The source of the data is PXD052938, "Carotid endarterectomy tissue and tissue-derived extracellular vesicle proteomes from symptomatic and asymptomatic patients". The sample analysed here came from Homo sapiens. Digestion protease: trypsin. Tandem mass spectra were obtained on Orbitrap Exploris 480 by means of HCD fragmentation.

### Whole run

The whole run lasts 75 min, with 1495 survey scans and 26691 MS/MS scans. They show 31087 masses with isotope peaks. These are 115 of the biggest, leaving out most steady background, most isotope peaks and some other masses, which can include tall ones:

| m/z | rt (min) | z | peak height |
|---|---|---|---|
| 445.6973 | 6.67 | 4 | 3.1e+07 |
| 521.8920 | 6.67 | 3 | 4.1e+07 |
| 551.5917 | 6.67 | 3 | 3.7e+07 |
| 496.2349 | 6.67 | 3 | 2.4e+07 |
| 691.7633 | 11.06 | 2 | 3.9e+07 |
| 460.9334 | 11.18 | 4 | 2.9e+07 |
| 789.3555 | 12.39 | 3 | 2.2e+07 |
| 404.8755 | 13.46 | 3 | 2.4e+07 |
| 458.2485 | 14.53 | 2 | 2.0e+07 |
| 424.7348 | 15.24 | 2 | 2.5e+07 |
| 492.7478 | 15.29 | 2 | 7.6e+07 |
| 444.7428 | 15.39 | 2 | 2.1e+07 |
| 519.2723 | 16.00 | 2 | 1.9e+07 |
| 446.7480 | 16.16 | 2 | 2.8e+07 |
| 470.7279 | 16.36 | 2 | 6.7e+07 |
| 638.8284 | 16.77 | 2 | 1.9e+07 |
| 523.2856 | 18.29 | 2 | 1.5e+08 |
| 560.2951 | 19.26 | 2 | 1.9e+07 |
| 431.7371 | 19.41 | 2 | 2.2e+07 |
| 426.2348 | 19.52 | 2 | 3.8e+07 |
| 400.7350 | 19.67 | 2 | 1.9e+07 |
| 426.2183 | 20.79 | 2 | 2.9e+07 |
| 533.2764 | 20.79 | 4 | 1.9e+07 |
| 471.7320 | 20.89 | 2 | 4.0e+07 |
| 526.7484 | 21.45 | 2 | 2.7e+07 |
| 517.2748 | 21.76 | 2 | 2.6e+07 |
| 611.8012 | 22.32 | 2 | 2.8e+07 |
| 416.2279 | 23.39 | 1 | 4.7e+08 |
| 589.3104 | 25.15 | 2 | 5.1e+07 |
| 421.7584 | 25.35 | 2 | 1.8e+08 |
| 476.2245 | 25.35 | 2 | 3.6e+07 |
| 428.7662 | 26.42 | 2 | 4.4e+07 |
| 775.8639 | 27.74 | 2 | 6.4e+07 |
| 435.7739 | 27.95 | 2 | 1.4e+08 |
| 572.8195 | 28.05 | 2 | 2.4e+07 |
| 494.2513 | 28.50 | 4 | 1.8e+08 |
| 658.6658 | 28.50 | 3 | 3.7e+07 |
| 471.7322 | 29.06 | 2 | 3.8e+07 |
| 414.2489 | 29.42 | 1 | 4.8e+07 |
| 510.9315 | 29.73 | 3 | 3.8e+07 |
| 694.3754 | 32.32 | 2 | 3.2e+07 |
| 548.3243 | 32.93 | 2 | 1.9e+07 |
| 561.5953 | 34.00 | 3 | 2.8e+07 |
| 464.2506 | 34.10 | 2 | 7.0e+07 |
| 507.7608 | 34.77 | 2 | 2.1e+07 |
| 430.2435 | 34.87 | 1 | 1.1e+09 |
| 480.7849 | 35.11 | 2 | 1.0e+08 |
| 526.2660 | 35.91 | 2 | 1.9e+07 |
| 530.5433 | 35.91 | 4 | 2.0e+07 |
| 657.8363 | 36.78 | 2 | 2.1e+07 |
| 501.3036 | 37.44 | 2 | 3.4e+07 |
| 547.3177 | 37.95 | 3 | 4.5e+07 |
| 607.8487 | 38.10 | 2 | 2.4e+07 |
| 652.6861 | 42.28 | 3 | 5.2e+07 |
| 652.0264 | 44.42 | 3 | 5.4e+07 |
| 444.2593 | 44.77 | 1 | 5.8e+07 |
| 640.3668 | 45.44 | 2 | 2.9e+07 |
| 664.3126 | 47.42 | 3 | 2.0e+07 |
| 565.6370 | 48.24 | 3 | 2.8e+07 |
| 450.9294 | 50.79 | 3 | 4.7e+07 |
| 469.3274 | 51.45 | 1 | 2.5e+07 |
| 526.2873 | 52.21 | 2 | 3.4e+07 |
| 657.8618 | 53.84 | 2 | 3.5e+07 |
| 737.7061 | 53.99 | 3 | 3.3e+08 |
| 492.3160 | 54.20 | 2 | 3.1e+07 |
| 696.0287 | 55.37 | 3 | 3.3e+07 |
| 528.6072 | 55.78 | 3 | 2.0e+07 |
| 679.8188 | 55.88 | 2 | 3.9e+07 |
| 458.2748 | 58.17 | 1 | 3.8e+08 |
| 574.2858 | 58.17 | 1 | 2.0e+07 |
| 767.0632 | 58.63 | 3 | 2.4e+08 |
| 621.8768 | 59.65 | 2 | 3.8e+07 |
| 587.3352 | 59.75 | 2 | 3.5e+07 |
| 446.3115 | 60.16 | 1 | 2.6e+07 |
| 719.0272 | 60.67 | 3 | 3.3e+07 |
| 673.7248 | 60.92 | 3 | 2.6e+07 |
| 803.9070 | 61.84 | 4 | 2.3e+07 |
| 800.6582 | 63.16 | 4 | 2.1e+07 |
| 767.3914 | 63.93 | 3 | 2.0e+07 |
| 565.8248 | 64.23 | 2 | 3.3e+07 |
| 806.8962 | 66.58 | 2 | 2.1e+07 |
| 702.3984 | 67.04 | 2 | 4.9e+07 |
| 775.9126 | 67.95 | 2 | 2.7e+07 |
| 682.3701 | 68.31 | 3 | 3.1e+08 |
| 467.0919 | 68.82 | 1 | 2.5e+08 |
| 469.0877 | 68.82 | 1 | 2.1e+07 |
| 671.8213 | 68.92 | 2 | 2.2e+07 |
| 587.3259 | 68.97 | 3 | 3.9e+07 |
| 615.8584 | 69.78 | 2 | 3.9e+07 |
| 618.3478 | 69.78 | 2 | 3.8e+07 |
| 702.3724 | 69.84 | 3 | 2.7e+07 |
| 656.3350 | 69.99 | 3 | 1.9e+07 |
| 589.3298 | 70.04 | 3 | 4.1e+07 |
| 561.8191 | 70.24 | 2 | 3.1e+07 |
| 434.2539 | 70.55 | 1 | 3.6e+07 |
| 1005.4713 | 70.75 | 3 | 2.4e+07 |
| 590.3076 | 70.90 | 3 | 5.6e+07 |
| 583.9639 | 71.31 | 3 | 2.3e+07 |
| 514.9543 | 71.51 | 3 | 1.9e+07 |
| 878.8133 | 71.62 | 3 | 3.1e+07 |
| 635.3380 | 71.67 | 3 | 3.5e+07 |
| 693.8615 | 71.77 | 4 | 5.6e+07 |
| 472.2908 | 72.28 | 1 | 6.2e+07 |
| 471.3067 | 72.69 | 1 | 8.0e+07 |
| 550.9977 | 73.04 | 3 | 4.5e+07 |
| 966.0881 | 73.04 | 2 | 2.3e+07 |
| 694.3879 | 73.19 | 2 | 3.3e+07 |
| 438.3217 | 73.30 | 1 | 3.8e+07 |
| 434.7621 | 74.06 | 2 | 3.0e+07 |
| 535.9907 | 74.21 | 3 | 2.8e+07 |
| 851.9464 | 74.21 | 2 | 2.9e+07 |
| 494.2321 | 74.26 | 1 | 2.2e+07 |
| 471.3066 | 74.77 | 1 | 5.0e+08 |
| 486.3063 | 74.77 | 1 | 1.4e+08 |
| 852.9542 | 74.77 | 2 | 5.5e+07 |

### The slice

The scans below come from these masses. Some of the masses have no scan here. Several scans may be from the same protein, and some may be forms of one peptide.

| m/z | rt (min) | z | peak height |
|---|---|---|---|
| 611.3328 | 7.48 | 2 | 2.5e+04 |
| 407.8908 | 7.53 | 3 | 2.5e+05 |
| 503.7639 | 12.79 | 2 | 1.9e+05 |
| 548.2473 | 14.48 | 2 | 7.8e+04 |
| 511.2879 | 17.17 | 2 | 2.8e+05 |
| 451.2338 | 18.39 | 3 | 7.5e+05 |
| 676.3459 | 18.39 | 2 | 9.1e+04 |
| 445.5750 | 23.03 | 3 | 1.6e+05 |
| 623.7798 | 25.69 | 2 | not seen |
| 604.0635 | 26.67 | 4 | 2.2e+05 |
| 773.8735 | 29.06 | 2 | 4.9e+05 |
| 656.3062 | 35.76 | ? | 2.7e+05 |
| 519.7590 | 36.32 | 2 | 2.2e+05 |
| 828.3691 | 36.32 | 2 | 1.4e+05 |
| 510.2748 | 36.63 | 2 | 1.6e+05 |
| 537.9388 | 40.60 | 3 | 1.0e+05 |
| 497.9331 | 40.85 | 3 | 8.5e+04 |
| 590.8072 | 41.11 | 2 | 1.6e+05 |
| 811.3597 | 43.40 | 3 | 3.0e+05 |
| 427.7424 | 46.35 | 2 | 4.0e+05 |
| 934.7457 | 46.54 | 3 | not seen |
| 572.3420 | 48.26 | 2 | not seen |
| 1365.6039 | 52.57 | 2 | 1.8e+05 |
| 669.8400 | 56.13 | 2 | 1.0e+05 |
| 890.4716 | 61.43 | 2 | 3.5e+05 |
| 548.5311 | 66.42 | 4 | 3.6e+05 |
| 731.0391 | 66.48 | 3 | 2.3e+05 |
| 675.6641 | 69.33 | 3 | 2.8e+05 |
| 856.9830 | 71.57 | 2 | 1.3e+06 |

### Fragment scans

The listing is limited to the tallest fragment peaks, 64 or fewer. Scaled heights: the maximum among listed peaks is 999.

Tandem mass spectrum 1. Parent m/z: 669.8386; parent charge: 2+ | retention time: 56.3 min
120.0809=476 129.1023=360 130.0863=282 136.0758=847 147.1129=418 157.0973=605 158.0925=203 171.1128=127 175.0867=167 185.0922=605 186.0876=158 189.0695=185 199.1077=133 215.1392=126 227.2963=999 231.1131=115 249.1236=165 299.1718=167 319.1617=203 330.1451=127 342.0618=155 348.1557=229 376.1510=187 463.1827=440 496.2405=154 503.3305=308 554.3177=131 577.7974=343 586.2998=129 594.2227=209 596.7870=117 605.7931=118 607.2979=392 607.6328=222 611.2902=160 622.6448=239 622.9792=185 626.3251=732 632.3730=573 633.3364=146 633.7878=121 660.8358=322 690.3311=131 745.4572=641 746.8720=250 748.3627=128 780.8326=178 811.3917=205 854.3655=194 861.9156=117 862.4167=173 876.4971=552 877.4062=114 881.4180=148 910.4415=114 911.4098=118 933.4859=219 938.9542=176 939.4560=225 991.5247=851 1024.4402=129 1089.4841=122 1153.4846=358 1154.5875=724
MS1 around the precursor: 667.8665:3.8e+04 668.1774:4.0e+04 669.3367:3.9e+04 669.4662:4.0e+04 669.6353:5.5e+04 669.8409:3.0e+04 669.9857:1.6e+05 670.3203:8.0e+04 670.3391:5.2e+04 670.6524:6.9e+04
Matches: {"SPYDMLESIRK": "99%"}
Source protein: Annexin A2 (ANXA2, P07355) (or a close relative)
Peaks accounted for: y1 = 147.1129 | y4 = 503.3305 | y5 = 632.3730 | y6 = 745.4572 | y7 = 876.4971 | y8 = 991.5247 | y9 = 1154.5875 | y9++ = 577.7974 | y10++ = 626.3251 | b2 = 185.0922 | b3 = 348.1557 | b4 = 463.1827 | b5 = 594.2227 | b10++ = 596.7870 | y1-H2O = 129.1023 | y1-NH3 = 130.0863 | b3-H2O = 330.1451 | a2 = 157.0973 | precursor-H2O++ = 660.8358 | int. PYD = 376.1510 | immonium Y = 136.0758

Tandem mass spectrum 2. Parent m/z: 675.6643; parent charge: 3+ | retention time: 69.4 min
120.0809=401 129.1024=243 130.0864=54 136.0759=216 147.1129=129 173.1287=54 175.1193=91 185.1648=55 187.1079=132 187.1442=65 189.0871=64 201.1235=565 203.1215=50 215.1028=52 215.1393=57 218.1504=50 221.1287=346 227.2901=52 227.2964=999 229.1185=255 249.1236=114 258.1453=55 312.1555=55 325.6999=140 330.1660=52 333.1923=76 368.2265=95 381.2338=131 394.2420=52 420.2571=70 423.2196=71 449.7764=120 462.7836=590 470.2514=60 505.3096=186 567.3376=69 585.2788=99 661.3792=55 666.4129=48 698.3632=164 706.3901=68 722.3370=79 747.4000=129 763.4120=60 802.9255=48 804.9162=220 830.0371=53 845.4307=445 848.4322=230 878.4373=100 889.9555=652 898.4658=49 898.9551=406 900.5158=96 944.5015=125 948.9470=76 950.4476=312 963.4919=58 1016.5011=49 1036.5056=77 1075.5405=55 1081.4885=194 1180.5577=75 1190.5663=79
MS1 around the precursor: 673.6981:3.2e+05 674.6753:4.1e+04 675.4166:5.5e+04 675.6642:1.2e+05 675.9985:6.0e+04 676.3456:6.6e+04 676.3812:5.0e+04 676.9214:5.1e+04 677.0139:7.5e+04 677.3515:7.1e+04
Matches: {"KYDVDTLDMVFLDHWK": "99%"}
Source protein: Catechol O-methyltransferase (COMT, P21964)
Peaks accounted for: y1 = 147.1129 | y2 = 333.1923 | y3 = 470.2514 | y4 = 585.2788 | y5 = 698.3632 | y6 = 845.4307 | y6++ = 423.2196 | y7 = 944.5015 | y8 = 1075.5405 | y9 = 1190.5663 | y15++ = 948.9470 | b6 = 722.3370 | b8 = 950.4476 | b9 = 1081.4885 | b10 = 1180.5577 | y1-H2O = 129.1024 | y1-NH3 = 130.0864 | int. DTL-H2O = 312.1555 | int. DTL = 330.1660 | immonium F = 120.0809 | immonium Y = 136.0759

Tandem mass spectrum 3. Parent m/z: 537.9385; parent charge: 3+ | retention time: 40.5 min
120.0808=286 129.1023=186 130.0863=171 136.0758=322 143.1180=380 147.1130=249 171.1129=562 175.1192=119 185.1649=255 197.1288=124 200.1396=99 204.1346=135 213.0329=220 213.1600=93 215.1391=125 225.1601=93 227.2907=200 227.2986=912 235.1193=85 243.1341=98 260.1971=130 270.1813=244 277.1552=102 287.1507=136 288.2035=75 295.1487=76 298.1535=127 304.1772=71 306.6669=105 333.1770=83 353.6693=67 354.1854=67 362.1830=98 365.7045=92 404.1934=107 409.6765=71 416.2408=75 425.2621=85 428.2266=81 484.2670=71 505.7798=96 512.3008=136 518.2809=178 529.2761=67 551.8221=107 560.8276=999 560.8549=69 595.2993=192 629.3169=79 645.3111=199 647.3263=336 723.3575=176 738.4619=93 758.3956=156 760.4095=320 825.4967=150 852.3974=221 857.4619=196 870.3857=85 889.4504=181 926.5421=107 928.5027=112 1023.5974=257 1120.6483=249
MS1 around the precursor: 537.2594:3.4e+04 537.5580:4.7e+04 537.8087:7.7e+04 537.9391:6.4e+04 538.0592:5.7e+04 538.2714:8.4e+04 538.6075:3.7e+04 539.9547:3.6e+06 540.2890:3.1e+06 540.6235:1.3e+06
Matches: {"FRYQQELEEEIK": "99%"}
Source protein: Atlastin-3 (ATL3, Q6DD88)
Peaks accounted for: y1 = 147.1130 | y2 = 260.1971 | y4 = 518.2809 | y5 = 647.3263 | y6 = 760.4095 | y7 = 889.4504 | b2 = 304.1772 | b4 = 595.2993 | b4++ = 298.1535 | b5 = 723.3575 | b5++ = 362.1830 | b6 = 852.3974 | y1-H2O = 129.1023 | y1-NH3 = 130.0863 | y5-H2O = 629.3169 | b2-NH3 = 287.1507 | b5-NH3++ = 353.6693 | immonium F = 120.0808 | immonium Y = 136.0758

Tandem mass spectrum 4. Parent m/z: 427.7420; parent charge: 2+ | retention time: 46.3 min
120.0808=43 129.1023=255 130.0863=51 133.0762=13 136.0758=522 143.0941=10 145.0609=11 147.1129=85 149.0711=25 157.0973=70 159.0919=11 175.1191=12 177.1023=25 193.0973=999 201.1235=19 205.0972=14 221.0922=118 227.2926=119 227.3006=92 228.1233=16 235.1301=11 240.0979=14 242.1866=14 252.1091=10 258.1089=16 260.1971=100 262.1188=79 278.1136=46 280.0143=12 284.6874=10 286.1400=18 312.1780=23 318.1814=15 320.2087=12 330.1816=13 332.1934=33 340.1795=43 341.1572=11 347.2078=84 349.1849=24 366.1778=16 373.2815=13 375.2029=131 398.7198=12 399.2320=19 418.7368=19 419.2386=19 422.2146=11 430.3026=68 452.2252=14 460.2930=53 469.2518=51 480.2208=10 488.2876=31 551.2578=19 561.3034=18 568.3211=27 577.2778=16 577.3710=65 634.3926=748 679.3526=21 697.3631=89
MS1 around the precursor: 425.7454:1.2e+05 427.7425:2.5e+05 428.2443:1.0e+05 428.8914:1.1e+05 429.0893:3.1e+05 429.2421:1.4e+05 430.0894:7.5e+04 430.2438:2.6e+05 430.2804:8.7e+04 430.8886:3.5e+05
Matches: {"GYGFGLIK": "99%"}
Source protein: Non-selective voltage-gated ion channel VDAC1 (VDAC1, P21796)
Peaks accounted for: y1 = 147.1129 | y2 = 260.1971 | y3 = 373.2815 | y4 = 430.3026 | y5 = 577.3710 | y6 = 634.3926 | y7++ = 399.2320 | b2 = 221.0922 | b3 = 278.1136 | y1-H2O = 129.1023 | y1-NH3 = 130.0863 | y2-H2O = 242.1866 | b6-H2O = 577.2778 | a2 = 193.0973 | precursor-H2O++ = 418.7368 | int. GF-CO = 177.1023 | int. GF = 205.0972 | int. GFG = 262.1188 | int. FGL = 318.1814 | int. GFGL = 375.2029 | immonium F = 120.0808 | immonium Y = 136.0758 | precursor-H2O++ isotope = 419.2386

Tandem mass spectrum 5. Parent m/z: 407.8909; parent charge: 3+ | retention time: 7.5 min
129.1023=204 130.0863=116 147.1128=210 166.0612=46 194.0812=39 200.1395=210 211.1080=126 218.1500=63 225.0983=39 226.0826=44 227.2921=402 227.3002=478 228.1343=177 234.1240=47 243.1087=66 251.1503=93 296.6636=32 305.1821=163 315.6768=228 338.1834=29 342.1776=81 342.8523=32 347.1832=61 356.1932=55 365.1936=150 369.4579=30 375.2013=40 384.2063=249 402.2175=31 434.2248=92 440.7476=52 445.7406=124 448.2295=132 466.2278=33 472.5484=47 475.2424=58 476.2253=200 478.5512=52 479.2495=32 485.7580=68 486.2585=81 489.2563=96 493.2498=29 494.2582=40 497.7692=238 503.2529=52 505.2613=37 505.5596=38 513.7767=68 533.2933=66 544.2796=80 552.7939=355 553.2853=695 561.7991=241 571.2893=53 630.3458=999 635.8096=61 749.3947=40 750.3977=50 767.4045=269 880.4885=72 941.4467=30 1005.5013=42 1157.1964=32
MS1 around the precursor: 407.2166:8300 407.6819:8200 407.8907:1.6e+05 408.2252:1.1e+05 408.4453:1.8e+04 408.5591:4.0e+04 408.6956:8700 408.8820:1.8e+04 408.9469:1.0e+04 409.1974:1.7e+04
Matches: {"VQNIHPVESAK": "99%"}
Source protein: Nucleobindin-2 (NUCB2, P80303)
Peaks accounted for: y1 = 147.1128 | y2 = 218.1500 | y3 = 305.1821 | y4 = 434.2248 | y5 = 533.2933 | y6 = 630.3458 | y6++ = 315.6768 | y7 = 767.4045 | y7++ = 384.2063 | y8 = 880.4885 | y8++ = 440.7476 | y9++ = 497.7692 | y10++ = 561.7991 | b2 = 228.1343 | b3 = 342.1776 | b5++ = 296.6636 | y1-H2O = 129.1023 | y1-NH3 = 130.0863 | y7-H2O = 749.3947 | y7-H2O++ = 375.2013 | y9-NH3++ = 489.2563 | y10-H2O++ = 552.7939 | y10-NH3++ = 553.2853 | b2-NH3 = 211.1080 | a2 = 200.1395 | precursor-NH3+++ = 402.2175 | int. QN = 243.1087 | int. IH = 251.1503 | int. QNI = 356.1932 | int. NIH = 365.1936 | int. QNIH = 493.2498

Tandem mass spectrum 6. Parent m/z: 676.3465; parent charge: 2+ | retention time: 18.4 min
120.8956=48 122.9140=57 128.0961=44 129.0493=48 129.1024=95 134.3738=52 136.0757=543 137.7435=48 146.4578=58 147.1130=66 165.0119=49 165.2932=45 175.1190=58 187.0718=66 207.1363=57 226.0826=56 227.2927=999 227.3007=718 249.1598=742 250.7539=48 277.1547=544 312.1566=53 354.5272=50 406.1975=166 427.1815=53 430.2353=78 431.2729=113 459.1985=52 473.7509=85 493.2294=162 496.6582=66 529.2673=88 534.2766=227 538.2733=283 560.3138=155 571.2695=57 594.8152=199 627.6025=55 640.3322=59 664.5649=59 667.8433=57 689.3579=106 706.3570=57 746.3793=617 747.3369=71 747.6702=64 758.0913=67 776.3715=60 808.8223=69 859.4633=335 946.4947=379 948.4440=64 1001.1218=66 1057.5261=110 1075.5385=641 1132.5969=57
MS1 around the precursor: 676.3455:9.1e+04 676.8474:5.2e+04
Matches: {"YLESLGEEQRK": "99%"}
Source protein: Nucleobindin-1 (NUCB1, Q02818)
Peaks accounted for: y1 = 147.1130 | y3 = 431.2729 | y4 = 560.3138 | y5 = 689.3579 | y6 = 746.3793 | y7 = 859.4633 | y7++ = 430.2353 | y8 = 946.4947 | y8++ = 473.7509 | y9 = 1075.5385 | y9++ = 538.2733 | y10++ = 594.8152 | b2 = 277.1547 | b3 = 406.1975 | b4 = 493.2294 | y1-H2O = 129.1024 | y9-H2O = 1057.5261 | y9-H2O++ = 529.2673 | a2 = 249.1598 | int. GE = 187.0718 | immonium Y = 136.0757

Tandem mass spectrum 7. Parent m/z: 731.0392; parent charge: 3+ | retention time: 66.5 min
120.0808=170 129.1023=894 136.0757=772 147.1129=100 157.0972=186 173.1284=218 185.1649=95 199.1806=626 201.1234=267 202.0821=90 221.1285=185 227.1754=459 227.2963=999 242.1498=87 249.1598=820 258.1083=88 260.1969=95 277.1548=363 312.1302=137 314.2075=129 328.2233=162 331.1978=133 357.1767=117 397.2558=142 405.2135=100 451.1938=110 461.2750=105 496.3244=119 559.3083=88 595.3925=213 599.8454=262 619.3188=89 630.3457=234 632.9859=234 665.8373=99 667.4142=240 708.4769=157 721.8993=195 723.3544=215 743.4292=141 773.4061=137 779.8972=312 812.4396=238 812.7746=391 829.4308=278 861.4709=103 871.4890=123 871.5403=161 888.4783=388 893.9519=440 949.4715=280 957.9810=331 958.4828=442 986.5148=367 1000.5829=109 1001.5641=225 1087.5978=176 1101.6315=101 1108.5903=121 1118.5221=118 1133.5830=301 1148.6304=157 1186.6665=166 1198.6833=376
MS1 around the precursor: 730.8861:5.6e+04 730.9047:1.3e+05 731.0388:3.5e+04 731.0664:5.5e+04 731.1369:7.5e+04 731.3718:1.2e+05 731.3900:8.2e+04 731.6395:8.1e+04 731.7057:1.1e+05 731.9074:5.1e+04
Matches: {"YLQEVIDVLETDGHFREK": "99%"}
Source protein: Nucleobindin-1 (NUCB1, Q02818)
Peaks accounted for: y1 = 147.1129 | y6 = 773.4061 | y9 = 1118.5221 | y11++ = 665.8373 | y12++ = 723.3544 | y13++ = 779.8972 | y14++ = 829.4308 | y15++ = 893.9519 | y16++ = 957.9810 | b2 = 277.1548 | b3 = 405.2135 | b16++ = 958.4828 | y1-H2O = 129.1023 | b16-H2O++ = 949.4715 | a2 = 249.1598 | int. QEV = 357.1767 | immonium F = 120.0808 | immonium Y = 136.0757

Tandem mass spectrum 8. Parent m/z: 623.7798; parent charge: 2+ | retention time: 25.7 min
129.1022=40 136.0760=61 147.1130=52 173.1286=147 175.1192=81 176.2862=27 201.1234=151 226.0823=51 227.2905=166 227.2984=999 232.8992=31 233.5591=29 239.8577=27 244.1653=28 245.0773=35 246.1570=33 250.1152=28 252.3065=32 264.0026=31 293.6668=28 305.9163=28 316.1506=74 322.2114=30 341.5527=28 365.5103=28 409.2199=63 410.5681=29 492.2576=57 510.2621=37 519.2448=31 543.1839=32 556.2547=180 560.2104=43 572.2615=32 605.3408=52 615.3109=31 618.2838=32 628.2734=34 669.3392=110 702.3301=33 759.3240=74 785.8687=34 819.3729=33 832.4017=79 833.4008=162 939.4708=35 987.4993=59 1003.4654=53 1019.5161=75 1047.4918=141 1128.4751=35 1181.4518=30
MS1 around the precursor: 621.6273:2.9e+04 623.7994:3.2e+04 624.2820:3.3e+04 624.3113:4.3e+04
Matches: {"ENGNYIM[+15.9949]YAR": "99%"}
Source protein: Disintegrin and metalloproteinase domain-containing protein 10 (ADAM10, O14672)
Peaks accounted for: y1 = 175.1192 | y2 = 246.1570 | y3 = 409.2199 | y4 = 556.2547 | y5 = 669.3392 | y6 = 832.4017 | y8 = 1003.4654 | y4-CH4SO = 492.2576 | y5-CH4SO = 605.3408 | y8-CH4SO = 939.4708 | b2-H2O = 226.0823 | b5-H2O = 560.2104 | immonium Y = 136.0760

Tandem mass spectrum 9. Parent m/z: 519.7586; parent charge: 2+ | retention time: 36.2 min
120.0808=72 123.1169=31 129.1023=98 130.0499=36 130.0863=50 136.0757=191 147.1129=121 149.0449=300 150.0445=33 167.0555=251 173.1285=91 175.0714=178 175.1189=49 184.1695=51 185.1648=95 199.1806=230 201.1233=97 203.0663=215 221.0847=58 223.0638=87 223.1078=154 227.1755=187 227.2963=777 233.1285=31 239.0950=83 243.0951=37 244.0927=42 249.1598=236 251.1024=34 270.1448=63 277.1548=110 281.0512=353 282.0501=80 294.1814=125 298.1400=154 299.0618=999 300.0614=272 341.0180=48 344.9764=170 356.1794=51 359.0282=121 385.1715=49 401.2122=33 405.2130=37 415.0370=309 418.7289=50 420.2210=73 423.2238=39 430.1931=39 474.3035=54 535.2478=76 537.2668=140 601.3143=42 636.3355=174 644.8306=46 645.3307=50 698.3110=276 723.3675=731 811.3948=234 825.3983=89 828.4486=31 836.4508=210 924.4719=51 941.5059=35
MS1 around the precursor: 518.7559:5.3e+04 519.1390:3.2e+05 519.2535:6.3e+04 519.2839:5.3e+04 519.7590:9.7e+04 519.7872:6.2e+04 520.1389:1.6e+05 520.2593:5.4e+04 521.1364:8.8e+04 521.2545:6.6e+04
Matches: {"DSLSVNEFK": "99%"}
Source protein: Protein S100-A13 (S100A13, Q99584)
Peaks accounted for: y1 = 147.1129 | y2 = 294.1814 | y3 = 423.2238 | y4 = 537.2668 | y5 = 636.3355 | y6 = 723.3675 | y7 = 836.4508 | y7++ = 418.7289 | b2 = 203.0663 | y1-H2O = 129.1023 | y1-NH3 = 130.0863 | y2-NH3 = 277.1548 | y3-H2O = 405.2130 | b3-H2O = 298.1400 | b4-H2O = 385.1715 | a2 = 175.0714 | int. SVNE = 430.1931 | immonium F = 120.0808

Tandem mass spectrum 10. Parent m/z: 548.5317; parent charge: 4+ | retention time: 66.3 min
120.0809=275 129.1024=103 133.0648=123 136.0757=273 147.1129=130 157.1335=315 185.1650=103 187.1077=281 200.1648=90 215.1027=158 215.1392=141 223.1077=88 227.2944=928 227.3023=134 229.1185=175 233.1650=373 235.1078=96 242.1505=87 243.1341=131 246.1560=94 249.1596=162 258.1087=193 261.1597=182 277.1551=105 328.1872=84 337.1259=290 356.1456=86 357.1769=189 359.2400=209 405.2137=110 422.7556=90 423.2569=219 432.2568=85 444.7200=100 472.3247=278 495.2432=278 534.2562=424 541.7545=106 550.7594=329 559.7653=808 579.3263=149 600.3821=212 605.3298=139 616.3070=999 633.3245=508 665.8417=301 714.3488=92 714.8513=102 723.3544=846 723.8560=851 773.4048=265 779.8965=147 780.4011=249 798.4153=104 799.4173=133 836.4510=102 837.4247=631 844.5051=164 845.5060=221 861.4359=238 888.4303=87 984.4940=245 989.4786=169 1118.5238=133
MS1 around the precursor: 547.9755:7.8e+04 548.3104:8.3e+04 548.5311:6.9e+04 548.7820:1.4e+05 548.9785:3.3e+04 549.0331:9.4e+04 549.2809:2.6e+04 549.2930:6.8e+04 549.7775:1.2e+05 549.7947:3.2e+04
The same neutral mass as scan 7, at another charge and at about the same time. The peaks in common include scan 7's b2, b3, y1, y6, y9, y11++, y12++ and y13++.
Matches: {"YLQEVIDVLETDGHFREK": "99%"}
Source protein: Nucleobindin-1 (NUCB1, Q02818)
Peaks accounted for: y1 = 147.1129 | y3 = 432.2568 | y4 = 579.3263 | y6 = 773.4048 | y7 = 888.4303 | y7++ = 444.7200 | y8 = 989.4786 | y8++ = 495.2432 | y9 = 1118.5238 | y9++ = 559.7653 | y10++ = 616.3070 | y11++ = 665.8417 | y12++ = 723.3544 | y13++ = 779.8965 | b2 = 277.1551 | b3 = 405.2137 | b4 = 534.2562 | b5 = 633.3245 | b7 = 861.4359 | y1-H2O = 129.1024 | y9-H2O++ = 550.7594 | y12-H2O++ = 714.3488 | a2 = 249.1596 | a5 = 605.3298 | int. DV-CO = 187.1077 | int. DV = 215.1027 | int. LE-CO = 215.1392 | int. EV = 229.1185 | int. LQ = 242.1505 | int. LE = 243.1341 | int. QE = 258.1087 | int. VID = 328.1872 | int. QEV = 357.1769 | immonium F = 120.0809 | immonium Y = 136.0757 | y12-H2O++ isotope = 714.8513 | y12++ isotope = 723.8560 | y13++ isotope = 780.4011

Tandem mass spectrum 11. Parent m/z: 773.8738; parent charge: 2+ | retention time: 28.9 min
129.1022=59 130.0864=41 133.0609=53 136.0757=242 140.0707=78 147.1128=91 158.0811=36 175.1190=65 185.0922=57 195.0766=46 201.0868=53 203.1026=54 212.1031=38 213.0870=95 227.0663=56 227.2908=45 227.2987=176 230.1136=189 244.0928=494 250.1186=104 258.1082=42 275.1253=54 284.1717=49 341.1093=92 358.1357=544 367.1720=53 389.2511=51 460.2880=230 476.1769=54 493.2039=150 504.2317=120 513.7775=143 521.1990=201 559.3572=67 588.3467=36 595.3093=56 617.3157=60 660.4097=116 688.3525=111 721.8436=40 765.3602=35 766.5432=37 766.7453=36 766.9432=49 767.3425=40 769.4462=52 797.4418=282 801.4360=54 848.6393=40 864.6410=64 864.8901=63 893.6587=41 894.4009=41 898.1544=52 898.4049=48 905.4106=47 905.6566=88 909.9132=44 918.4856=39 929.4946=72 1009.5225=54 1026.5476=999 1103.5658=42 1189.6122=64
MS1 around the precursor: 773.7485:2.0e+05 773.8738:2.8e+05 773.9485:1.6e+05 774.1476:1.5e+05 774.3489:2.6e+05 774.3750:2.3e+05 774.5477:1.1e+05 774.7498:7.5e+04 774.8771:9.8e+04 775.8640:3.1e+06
Matches: not identified

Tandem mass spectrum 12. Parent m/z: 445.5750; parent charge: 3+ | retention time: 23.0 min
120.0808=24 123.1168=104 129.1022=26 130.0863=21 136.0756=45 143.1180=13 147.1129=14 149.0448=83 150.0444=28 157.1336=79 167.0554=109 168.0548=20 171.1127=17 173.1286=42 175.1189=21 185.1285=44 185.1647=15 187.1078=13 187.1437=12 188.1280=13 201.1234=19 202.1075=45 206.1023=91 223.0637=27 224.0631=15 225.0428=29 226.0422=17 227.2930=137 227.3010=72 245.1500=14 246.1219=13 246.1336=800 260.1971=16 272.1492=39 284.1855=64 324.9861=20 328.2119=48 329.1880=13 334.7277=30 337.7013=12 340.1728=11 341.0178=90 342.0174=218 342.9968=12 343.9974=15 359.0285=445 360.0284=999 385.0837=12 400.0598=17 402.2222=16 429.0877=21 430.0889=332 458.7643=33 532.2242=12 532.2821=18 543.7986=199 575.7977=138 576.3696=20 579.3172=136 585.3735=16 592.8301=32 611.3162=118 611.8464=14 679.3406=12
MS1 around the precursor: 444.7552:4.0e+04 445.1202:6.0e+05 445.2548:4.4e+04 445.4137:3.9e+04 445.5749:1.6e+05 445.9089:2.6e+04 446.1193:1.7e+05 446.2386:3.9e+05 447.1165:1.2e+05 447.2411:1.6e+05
Matches: {"LASM[+15.9949]LETLRER": "90%"}
Source protein: Caveolae-associated protein 3 (CAVIN3, Q969G5)
Peaks accounted for: y1 = 175.1189 | y5++ = 337.7013 | y6++ = 402.2222 | y7++ = 458.7643 | y9++ = 575.7977 | y10++ = 611.3162 | b2 = 185.1285 | b5 = 532.2821 | y5-NH3++ = 329.1880 | y9-CH4SO++ = 543.7986 | y10-CH4SO++ = 579.3172 | a2 = 157.1336

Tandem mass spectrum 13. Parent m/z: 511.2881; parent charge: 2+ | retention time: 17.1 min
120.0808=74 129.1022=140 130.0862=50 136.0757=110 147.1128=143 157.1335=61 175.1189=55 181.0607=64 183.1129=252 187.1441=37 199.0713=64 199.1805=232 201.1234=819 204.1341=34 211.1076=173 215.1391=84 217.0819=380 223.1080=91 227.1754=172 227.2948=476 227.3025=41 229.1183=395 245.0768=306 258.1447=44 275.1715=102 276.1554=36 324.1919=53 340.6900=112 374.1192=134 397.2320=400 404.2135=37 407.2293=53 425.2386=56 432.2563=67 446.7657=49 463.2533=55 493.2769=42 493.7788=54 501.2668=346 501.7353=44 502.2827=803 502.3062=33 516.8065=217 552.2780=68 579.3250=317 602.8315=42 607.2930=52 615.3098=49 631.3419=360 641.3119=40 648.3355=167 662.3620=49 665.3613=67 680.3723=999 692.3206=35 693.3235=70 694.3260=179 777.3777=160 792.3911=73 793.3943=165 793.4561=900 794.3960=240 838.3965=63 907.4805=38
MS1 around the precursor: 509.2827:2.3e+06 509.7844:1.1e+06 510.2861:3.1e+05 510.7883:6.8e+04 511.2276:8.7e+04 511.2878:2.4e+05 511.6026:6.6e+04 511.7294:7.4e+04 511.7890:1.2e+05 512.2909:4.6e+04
Matches: {"EVITFREK": "99%"}
Source protein: Adenylyl cyclase-associated protein 1 (CAP1, Q01518)
Peaks accounted for: y1 = 147.1128 | y2 = 276.1554 | y3 = 432.2563 | y4 = 579.3250 | y5 = 680.3723 | y5++ = 340.6900 | y6 = 793.4561 | y6++ = 397.2320 | y7++ = 446.7657 | b2 = 229.1183 | y1-H2O = 129.1022 | y1-NH3 = 130.0862 | y2-H2O = 258.1447 | y5-H2O = 662.3620 | b2-H2O = 211.1076 | b3-H2O = 324.1919 | b4-H2O = 425.2386 | a2 = 201.1234 | precursor-H2O++ = 502.2827 | int. IT-CO = 187.1441 | int. IT = 215.1391 | immonium F = 120.0808
Looks chimeric with: DEEFPEQK, charge 2, m/z 511.23; its peaks: b2 = 245.0768 | y2 = 275.1715 | b3 = 374.1192 | y3 = 404.2135 | y4 = 501.2668 | y5 = 648.3355 | y6 = 777.3777

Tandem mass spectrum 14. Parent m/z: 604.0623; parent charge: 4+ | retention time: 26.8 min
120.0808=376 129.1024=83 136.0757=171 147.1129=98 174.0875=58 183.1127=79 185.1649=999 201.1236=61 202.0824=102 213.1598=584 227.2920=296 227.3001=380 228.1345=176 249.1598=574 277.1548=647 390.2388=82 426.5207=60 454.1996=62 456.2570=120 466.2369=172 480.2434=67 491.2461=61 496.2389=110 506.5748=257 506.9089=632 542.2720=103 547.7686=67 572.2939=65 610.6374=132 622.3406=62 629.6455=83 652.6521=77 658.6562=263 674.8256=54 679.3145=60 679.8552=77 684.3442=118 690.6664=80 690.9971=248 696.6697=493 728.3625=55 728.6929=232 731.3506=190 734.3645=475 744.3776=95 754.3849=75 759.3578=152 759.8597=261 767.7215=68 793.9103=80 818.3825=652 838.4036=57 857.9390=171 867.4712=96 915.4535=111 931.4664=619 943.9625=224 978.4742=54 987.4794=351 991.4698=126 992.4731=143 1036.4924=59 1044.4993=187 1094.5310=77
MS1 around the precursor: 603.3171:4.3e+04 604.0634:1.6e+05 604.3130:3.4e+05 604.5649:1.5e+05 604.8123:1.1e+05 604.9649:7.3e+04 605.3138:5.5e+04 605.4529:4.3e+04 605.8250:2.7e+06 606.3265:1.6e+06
Matches: {"LVINSGN[+0.9840]GAVEDRKPSGLNGEASK": "98%"}
Source protein: CD44 antigen (CD44, P16070)
Peaks accounted for: y1 = 147.1129 | y5 = 491.2461 | y10++ = 480.2434 | y12++ = 622.3406 | y13++ = 679.8552 | y14++ = 744.3776 | y15++ = 793.9103 | y17++ = 857.9390 | y17+++ = 572.2939 | y18++ = 915.4535 | y18+++ = 610.6374 | y19++ = 943.9625 | y19+++ = 629.6455 | y20++ = 987.4794 | y20+++ = 658.6562 | y21++ = 1044.4993 | y21+++ = 696.6697 | y22+++ = 734.3645 | b2 = 213.1598 | y1-H2O = 129.1024 | y20-H2O++ = 978.4742 | a2 = 185.1649 | int. GAV = 228.1345

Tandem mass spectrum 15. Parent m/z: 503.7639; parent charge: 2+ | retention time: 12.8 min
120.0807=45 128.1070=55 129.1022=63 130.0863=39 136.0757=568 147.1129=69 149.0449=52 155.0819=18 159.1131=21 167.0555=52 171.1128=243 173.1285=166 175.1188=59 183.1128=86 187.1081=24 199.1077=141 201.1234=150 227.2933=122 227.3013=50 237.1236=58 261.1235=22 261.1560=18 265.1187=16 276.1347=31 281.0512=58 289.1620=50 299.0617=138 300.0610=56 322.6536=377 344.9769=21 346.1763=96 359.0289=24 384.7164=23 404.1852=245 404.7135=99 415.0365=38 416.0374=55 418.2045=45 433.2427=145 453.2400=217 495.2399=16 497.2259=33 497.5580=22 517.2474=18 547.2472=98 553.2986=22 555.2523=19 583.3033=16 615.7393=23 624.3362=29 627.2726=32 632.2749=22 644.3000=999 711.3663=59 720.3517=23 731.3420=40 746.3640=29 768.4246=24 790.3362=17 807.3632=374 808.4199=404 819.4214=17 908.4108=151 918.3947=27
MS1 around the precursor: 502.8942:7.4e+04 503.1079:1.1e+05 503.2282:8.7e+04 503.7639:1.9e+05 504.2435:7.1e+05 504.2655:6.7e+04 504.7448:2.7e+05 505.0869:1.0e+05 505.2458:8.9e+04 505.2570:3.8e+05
Matches: {"TPPSAYGSVK": "99%"}
Source protein: Annexin A2 (ANXA2, P07355) (or a close relative)
Peaks accounted for: y1 = 147.1129 | y5 = 553.2986 | y6 = 624.3362 | y7 = 711.3663 | y8 = 808.4199 | y8++ = 404.7135 | y9++ = 453.2400 | b2 = 199.1077 | y1-H2O = 129.1022 | y1-NH3 = 130.0863 | a2 = 171.1128 | immonium Y = 136.0757

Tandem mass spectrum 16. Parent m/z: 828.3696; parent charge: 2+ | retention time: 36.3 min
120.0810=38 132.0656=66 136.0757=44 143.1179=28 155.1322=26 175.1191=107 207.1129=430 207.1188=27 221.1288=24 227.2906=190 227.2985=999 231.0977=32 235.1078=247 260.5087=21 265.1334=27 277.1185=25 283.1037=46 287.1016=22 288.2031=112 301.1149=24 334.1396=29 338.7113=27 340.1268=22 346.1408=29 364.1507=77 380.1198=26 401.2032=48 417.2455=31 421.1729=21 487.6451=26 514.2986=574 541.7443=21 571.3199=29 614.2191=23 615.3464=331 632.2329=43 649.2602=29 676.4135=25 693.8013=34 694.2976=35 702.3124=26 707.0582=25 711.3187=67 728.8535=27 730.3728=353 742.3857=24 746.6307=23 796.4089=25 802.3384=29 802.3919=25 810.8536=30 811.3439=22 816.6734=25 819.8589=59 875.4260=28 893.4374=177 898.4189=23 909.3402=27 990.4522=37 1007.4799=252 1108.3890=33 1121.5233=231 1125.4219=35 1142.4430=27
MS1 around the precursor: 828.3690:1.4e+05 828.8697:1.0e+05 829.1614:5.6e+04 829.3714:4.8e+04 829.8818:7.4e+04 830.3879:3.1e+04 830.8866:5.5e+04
Matches: {"SFEGNNNYDTPELR": "99%"}
Source protein: Neuropilin-1 (NRP1, O14786)
Peaks accounted for: y1 = 175.1191 | y2 = 288.2031 | y3 = 417.2455 | y4 = 514.2986 | y5 = 615.3464 | y6 = 730.3728 | y7 = 893.4374 | y8 = 1007.4799 | y9 = 1121.5233 | y12++ = 711.3187 | b2 = 235.1078 | b3 = 364.1507 | b4 = 421.1729 | b6 = 649.2602 | b10 = 1142.4430 | y7-H2O = 875.4260 | y8-NH3 = 990.4522 | y12-H2O++ = 702.3124 | b3-H2O = 346.1408 | b6-NH3 = 632.2329 | b8-NH3 = 909.3402 | b10-NH3 = 1125.4219 | a2 = 207.1129 | precursor-NH3++ = 819.8589 | int. FE = 277.1185 | int. EGN-H2O = 283.1037 | int. EGN = 301.1149 | int. FEG = 334.1396 | immonium F = 120.0810 | immonium Y = 136.0757

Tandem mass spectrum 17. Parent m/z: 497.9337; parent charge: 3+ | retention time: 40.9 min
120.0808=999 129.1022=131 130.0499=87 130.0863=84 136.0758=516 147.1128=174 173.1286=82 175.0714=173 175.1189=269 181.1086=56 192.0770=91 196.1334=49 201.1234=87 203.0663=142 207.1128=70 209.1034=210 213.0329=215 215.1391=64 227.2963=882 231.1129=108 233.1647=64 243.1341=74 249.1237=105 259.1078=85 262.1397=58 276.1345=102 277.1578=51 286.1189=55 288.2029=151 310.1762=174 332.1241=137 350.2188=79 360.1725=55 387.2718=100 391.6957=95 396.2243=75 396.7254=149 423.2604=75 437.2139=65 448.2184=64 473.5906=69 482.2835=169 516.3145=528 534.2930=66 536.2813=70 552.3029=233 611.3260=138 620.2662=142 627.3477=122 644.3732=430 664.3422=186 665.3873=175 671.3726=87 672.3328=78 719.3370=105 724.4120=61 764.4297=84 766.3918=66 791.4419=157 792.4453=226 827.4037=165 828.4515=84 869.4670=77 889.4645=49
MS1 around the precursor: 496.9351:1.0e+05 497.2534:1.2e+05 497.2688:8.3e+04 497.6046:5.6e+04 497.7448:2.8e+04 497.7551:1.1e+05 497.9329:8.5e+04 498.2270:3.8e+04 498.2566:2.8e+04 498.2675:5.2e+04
Matches: {"VLHGEQYLELYK": "99%"}
Source protein: Peroxisomal multifunctional enzyme type 2 (HSD17B4, P51659)
Peaks accounted for: y1 = 147.1128 | y2 = 310.1762 | y3 = 423.2604 | y4 = 552.3029 | y5 = 665.3873 | y6 = 828.4515 | b3 = 350.2188 | b5 = 536.2813 | b6 = 664.3422 | b7 = 827.4037 | y1-H2O = 129.1022 | y1-NH3 = 130.0863 | y4-H2O = 534.2930 | int. LHGE = 437.2139 | immonium Y = 136.0758

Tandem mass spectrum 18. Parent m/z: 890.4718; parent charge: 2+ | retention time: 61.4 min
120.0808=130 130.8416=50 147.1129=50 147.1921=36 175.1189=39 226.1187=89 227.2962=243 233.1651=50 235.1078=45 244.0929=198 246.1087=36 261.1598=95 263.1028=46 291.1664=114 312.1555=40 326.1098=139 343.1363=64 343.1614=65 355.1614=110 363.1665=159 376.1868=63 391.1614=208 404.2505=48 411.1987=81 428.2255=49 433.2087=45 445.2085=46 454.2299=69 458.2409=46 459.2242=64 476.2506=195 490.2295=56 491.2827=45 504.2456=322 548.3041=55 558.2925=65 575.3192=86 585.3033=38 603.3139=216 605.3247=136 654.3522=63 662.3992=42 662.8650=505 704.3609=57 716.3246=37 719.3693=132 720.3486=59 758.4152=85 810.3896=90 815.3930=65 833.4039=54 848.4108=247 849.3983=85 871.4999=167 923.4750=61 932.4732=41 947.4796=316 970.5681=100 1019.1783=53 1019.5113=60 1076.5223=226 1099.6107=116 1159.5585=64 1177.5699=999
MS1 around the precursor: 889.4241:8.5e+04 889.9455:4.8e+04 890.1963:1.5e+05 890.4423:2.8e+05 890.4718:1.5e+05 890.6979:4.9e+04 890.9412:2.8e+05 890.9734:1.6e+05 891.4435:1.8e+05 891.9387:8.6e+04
Matches: unassigned

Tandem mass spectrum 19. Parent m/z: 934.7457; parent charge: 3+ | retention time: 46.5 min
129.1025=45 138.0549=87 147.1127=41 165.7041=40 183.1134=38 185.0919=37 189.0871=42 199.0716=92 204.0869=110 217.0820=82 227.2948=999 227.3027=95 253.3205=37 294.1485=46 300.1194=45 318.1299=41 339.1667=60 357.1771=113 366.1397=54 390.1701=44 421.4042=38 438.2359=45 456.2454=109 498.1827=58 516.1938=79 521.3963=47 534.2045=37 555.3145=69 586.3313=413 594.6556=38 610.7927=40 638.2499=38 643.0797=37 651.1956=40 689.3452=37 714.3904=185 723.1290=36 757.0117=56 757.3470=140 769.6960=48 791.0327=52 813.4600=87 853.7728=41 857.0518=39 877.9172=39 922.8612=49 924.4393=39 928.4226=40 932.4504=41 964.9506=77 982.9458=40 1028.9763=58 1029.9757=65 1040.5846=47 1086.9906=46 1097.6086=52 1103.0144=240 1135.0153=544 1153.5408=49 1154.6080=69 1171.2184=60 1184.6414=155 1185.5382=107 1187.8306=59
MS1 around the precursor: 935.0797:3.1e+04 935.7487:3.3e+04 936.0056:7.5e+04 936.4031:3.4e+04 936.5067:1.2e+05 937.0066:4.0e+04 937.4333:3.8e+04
Matches: {"ESSETPDQFMTADETRNLQNVDM[+15.9949]K": "85%", "ESSETPDQFM[+15.9949]TADETRNLQNVDMK": "5%"}
Source protein: CD44 antigen (CD44, P16070)
Peaks accounted for under the best match: y1 = 147.1127 | y2 = 294.1485 | y16++ = 964.9506 | y17++ = 1028.9763 | y19++ = 1135.0153 | y20++ = 1185.5382 | b2 = 217.0820 | b5 = 534.2045 | y1-H2O = 129.1025 | y19-CH4SO++ = 1103.0144 | y20-CH4SO++ = 1153.5408 | b2-H2O = 199.0716 | b5-H2O = 516.1938 | a2 = 189.0871 | int. SET-H2O = 300.1194 | int. SET = 318.1299

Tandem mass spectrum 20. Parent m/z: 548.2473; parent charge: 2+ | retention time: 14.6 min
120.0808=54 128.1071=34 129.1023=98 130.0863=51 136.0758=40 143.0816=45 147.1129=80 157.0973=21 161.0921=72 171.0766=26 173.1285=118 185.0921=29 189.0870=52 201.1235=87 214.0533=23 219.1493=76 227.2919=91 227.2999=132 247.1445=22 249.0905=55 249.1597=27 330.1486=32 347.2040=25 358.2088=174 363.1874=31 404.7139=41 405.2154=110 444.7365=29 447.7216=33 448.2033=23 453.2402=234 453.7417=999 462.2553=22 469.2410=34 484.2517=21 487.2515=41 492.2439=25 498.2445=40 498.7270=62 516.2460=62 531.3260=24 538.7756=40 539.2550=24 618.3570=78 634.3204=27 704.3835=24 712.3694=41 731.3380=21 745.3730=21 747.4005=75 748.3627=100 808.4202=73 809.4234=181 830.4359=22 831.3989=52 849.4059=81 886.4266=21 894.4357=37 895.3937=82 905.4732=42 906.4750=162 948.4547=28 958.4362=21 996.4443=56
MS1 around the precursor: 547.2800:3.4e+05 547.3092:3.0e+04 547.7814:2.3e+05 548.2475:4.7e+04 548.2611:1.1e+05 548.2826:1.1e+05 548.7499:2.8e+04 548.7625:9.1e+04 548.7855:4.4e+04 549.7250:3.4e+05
Matches: {"M[+15.9949]DEEIVSEK": "90%"}
Source protein: Sodium/hydrogen exchanger 6 (SLC9A6, Q92581)
Peaks accounted for: y1 = 147.1129 | y3 = 363.1874 | y4 = 462.2553 | y6 = 704.3835 | y8 = 948.4547 | y1-H2O = 129.1023 | y1-NH3 = 130.0863 | precursor-CH4SO++ = 516.2460

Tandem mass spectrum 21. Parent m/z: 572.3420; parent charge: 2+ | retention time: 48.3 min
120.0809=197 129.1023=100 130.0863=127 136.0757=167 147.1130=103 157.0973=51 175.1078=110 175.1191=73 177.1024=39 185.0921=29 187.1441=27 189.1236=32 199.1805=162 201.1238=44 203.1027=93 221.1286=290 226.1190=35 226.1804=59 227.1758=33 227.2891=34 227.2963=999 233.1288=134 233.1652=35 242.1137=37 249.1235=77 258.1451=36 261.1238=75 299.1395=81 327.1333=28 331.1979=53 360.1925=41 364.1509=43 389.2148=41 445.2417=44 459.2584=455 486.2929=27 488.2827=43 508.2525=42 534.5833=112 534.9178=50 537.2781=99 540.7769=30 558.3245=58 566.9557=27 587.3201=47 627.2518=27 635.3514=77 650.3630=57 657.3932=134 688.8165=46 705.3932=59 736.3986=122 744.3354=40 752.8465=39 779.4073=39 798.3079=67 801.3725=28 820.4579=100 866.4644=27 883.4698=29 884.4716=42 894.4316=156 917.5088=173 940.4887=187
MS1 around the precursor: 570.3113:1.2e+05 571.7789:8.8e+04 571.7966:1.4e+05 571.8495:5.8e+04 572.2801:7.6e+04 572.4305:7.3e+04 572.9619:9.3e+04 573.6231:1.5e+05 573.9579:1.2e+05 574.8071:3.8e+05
Matches: {"LIPYVLNPSK": "99%"}
Source protein: Atlastin-3 (ATL3, Q6DD88)
Peaks accounted for: y1 = 147.1130 | y3 = 331.1979 | y4 = 445.2417 | y5 = 558.3245 | y6 = 657.3932 | y7 = 820.4579 | y8 = 917.5088 | y8++ = 459.2584 | b2 = 227.1758 | y1-H2O = 129.1023 | y1-NH3 = 130.0863 | a2 = 199.1805 | int. PYV = 360.1925 | int. PYVLN = 587.3201 | immonium Y = 136.0757

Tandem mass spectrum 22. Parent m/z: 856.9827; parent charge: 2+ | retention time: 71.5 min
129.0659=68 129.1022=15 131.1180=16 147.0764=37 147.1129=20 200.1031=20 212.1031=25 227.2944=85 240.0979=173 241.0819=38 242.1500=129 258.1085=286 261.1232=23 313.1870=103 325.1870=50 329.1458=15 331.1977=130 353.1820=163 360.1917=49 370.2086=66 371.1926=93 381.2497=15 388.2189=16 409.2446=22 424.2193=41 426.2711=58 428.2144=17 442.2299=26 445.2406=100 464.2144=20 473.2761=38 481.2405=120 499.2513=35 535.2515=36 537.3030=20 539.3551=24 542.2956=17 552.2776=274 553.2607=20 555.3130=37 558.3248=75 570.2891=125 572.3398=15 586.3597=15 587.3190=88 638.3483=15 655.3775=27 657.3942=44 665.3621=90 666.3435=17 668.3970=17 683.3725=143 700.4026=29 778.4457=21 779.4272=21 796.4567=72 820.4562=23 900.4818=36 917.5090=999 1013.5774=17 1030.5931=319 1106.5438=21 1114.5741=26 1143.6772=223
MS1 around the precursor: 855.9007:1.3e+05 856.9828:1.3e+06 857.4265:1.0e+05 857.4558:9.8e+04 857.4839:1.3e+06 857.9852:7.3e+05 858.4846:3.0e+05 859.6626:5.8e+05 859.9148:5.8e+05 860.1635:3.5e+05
Against scan 21, the neutral mass is about 569.28 Da heavier. The peaks in common include scan 21's y1, y3, y4, y5, y6, y7 and y8. Shifted by that mass: scan 21's b2 to 796.4567 (b7 here).
Matches: {"EQLQALIPYVLNPSK": "99%"}
Source protein: Atlastin-3 (ATL3, Q6DD88)
Peaks accounted for: y1 = 147.1129 | y3 = 331.1977 | y4 = 445.2406 | y5 = 558.3248 | y6 = 657.3942 | y7 = 820.4562 | y8 = 917.5090 | y9 = 1030.5931 | y10 = 1143.6772 | y10++ = 572.3398 | b2 = 258.1085 | b3 = 371.1926 | b4 = 499.2513 | b5 = 570.2891 | b6 = 683.3725 | b7 = 796.4567 | y1-H2O = 129.1022 | y3-H2O = 313.1870 | y4-NH3 = 428.2144 | y8-NH3 = 900.4818 | b2-H2O = 240.0979 | b2-NH3 = 241.0819 | b3-H2O = 353.1820 | b4-H2O = 481.2405 | b5-H2O = 552.2776 | b5-NH3 = 553.2607 | b6-H2O = 665.3621 | b6-NH3 = 666.3435 | b7-H2O = 778.4457 | b7-NH3 = 779.4272 | a5 = 542.2956 | a6 = 655.3775 | int. QA = 200.1031 | int. NP = 212.1031 | int. QL = 242.1500 | int. PY = 261.1232 | int. LNP = 325.1870 | int. PYV = 360.1917 | int. QLQ = 370.2086 | int. LQAL = 426.2711 | int. IPYV = 473.2761 | int. PYVLN = 587.3190

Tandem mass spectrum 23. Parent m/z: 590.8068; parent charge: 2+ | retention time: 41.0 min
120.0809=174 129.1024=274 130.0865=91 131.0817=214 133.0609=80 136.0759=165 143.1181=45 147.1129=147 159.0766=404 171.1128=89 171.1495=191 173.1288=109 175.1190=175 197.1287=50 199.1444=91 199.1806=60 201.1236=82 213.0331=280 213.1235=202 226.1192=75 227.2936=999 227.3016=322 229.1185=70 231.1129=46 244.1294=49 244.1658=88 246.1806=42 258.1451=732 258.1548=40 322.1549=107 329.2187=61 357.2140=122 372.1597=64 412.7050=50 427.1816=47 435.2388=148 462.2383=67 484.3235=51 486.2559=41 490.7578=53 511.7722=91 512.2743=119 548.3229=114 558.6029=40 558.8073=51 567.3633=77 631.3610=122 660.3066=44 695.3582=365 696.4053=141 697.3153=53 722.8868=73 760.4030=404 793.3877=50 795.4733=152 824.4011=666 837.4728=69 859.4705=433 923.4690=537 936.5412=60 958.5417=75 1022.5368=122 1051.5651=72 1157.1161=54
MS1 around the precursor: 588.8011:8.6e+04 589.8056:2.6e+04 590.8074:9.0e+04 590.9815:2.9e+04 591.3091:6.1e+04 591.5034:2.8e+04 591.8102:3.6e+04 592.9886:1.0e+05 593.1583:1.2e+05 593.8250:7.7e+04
Matches: {"SAVVEM[+15.9949]LIM[+15.9949]R": "99%"}
Source protein: Scaffold protein ILK (ILK, Q13418)
Peaks accounted for: y1 = 175.1190 | y2 = 322.1549 | y3 = 435.2388 | y4 = 548.3229 | y5 = 695.3582 | y6 = 824.4011 | y6++ = 412.7050 | y7 = 923.4690 | y7++ = 462.2383 | y8 = 1022.5368 | y8++ = 511.7722 | b2 = 159.0766 | b3 = 258.1451 | b4 = 357.2140 | b5 = 486.2559 | y2-CH4SO = 258.1548 | y4-CH4SO = 484.3235 | y5-CH4SO = 631.3610 | y6-CH4SO = 760.4030 | y7-CH4SO = 859.4705 | y8-CH4SO = 958.5417 | a2 = 131.0817 | a4 = 329.2187 | precursor-CH4SO++ = 558.8073 | int. AV-CO = 143.1181 | int. AV = 171.1128 | int. VV-CO = 171.1495 | int. VV = 199.1444 | int. VE-CO = 201.1236 | int. VE = 229.1185

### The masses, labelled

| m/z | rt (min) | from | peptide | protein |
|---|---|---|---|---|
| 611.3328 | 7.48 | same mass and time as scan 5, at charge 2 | VQNIHPVESAK | NUCB2 |
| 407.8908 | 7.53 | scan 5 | VQNIHPVESAK | NUCB2 |
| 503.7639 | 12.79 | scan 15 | TPPSAYGSVK | ANXA2 (or a close relative) |
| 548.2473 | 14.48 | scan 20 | M[+15.9949]DEEIVSEK | SLC9A6 |
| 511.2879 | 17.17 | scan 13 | EVITFREK | CAP1 |
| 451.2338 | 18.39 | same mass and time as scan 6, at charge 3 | YLESLGEEQRK | NUCB1 |
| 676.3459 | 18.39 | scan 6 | YLESLGEEQRK | NUCB1 |
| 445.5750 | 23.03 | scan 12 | LASM[+15.9949]LETLRER | CAVIN3 |
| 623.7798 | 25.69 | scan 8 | ENGNYIM[+15.9949]YAR | ADAM10 |
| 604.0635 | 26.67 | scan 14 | LVINSGN[+0.9840]GAVEDRKPSGLNGEASK | CD44 |
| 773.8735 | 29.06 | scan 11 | unknown | - |
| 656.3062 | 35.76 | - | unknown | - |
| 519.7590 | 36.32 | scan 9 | DSLSVNEFK | S100A13 |
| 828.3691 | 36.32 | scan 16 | SFEGNNNYDTPELR | NRP1 |
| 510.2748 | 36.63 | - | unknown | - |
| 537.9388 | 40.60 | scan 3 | FRYQQELEEEIK | ATL3 |
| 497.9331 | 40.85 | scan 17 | VLHGEQYLELYK | HSD17B4 |
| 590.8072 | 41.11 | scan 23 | SAVVEM[+15.9949]LIM[+15.9949]R | ILK |
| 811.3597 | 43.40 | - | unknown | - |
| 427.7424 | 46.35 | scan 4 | GYGFGLIK | VDAC1 |
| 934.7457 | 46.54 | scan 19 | ESSETPDQFMTADETRNLQNVDM[+15.9949]K (site uncertain) | CD44 |
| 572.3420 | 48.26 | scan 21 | LIPYVLNPSK | ATL3 |
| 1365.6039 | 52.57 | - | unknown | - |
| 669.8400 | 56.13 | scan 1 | SPYDMLESIRK | ANXA2 (or a close relative) |
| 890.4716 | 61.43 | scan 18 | unknown | - |
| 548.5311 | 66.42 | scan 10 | YLQEVIDVLETDGHFREK | NUCB1 |
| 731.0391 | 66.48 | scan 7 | YLQEVIDVLETDGHFREK | NUCB1 |
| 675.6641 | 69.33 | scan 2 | KYDVDTLDMVFLDHWK | COMT |
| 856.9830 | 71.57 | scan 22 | EQLQALIPYVLNPSK | ATL3 |

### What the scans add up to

- Scans 1 and 15: 2 peptides of Annexin A2 (ANXA2, P07355). These scans cover residues 19-28 and 236-246 of its 339 residues. Each could also come from a close relative.
- Scans 3, 21 and 22: 3 peptides of Atlastin-3 (ATL3, Q6DD88). These scans cover residues 291-305 and 411-422 of its 541 residues.
- Scans 6, 7 and 10: 2 peptides of Nucleobindin-1 (NUCB1, Q02818). These scans cover residues 54-71 and 190-200 of its 461 residues.
- Scans 14 and 19: 2 peptides of CD44 antigen (CD44, P16070). These scans cover residues 682-705 and 716-739 of its 742 residues.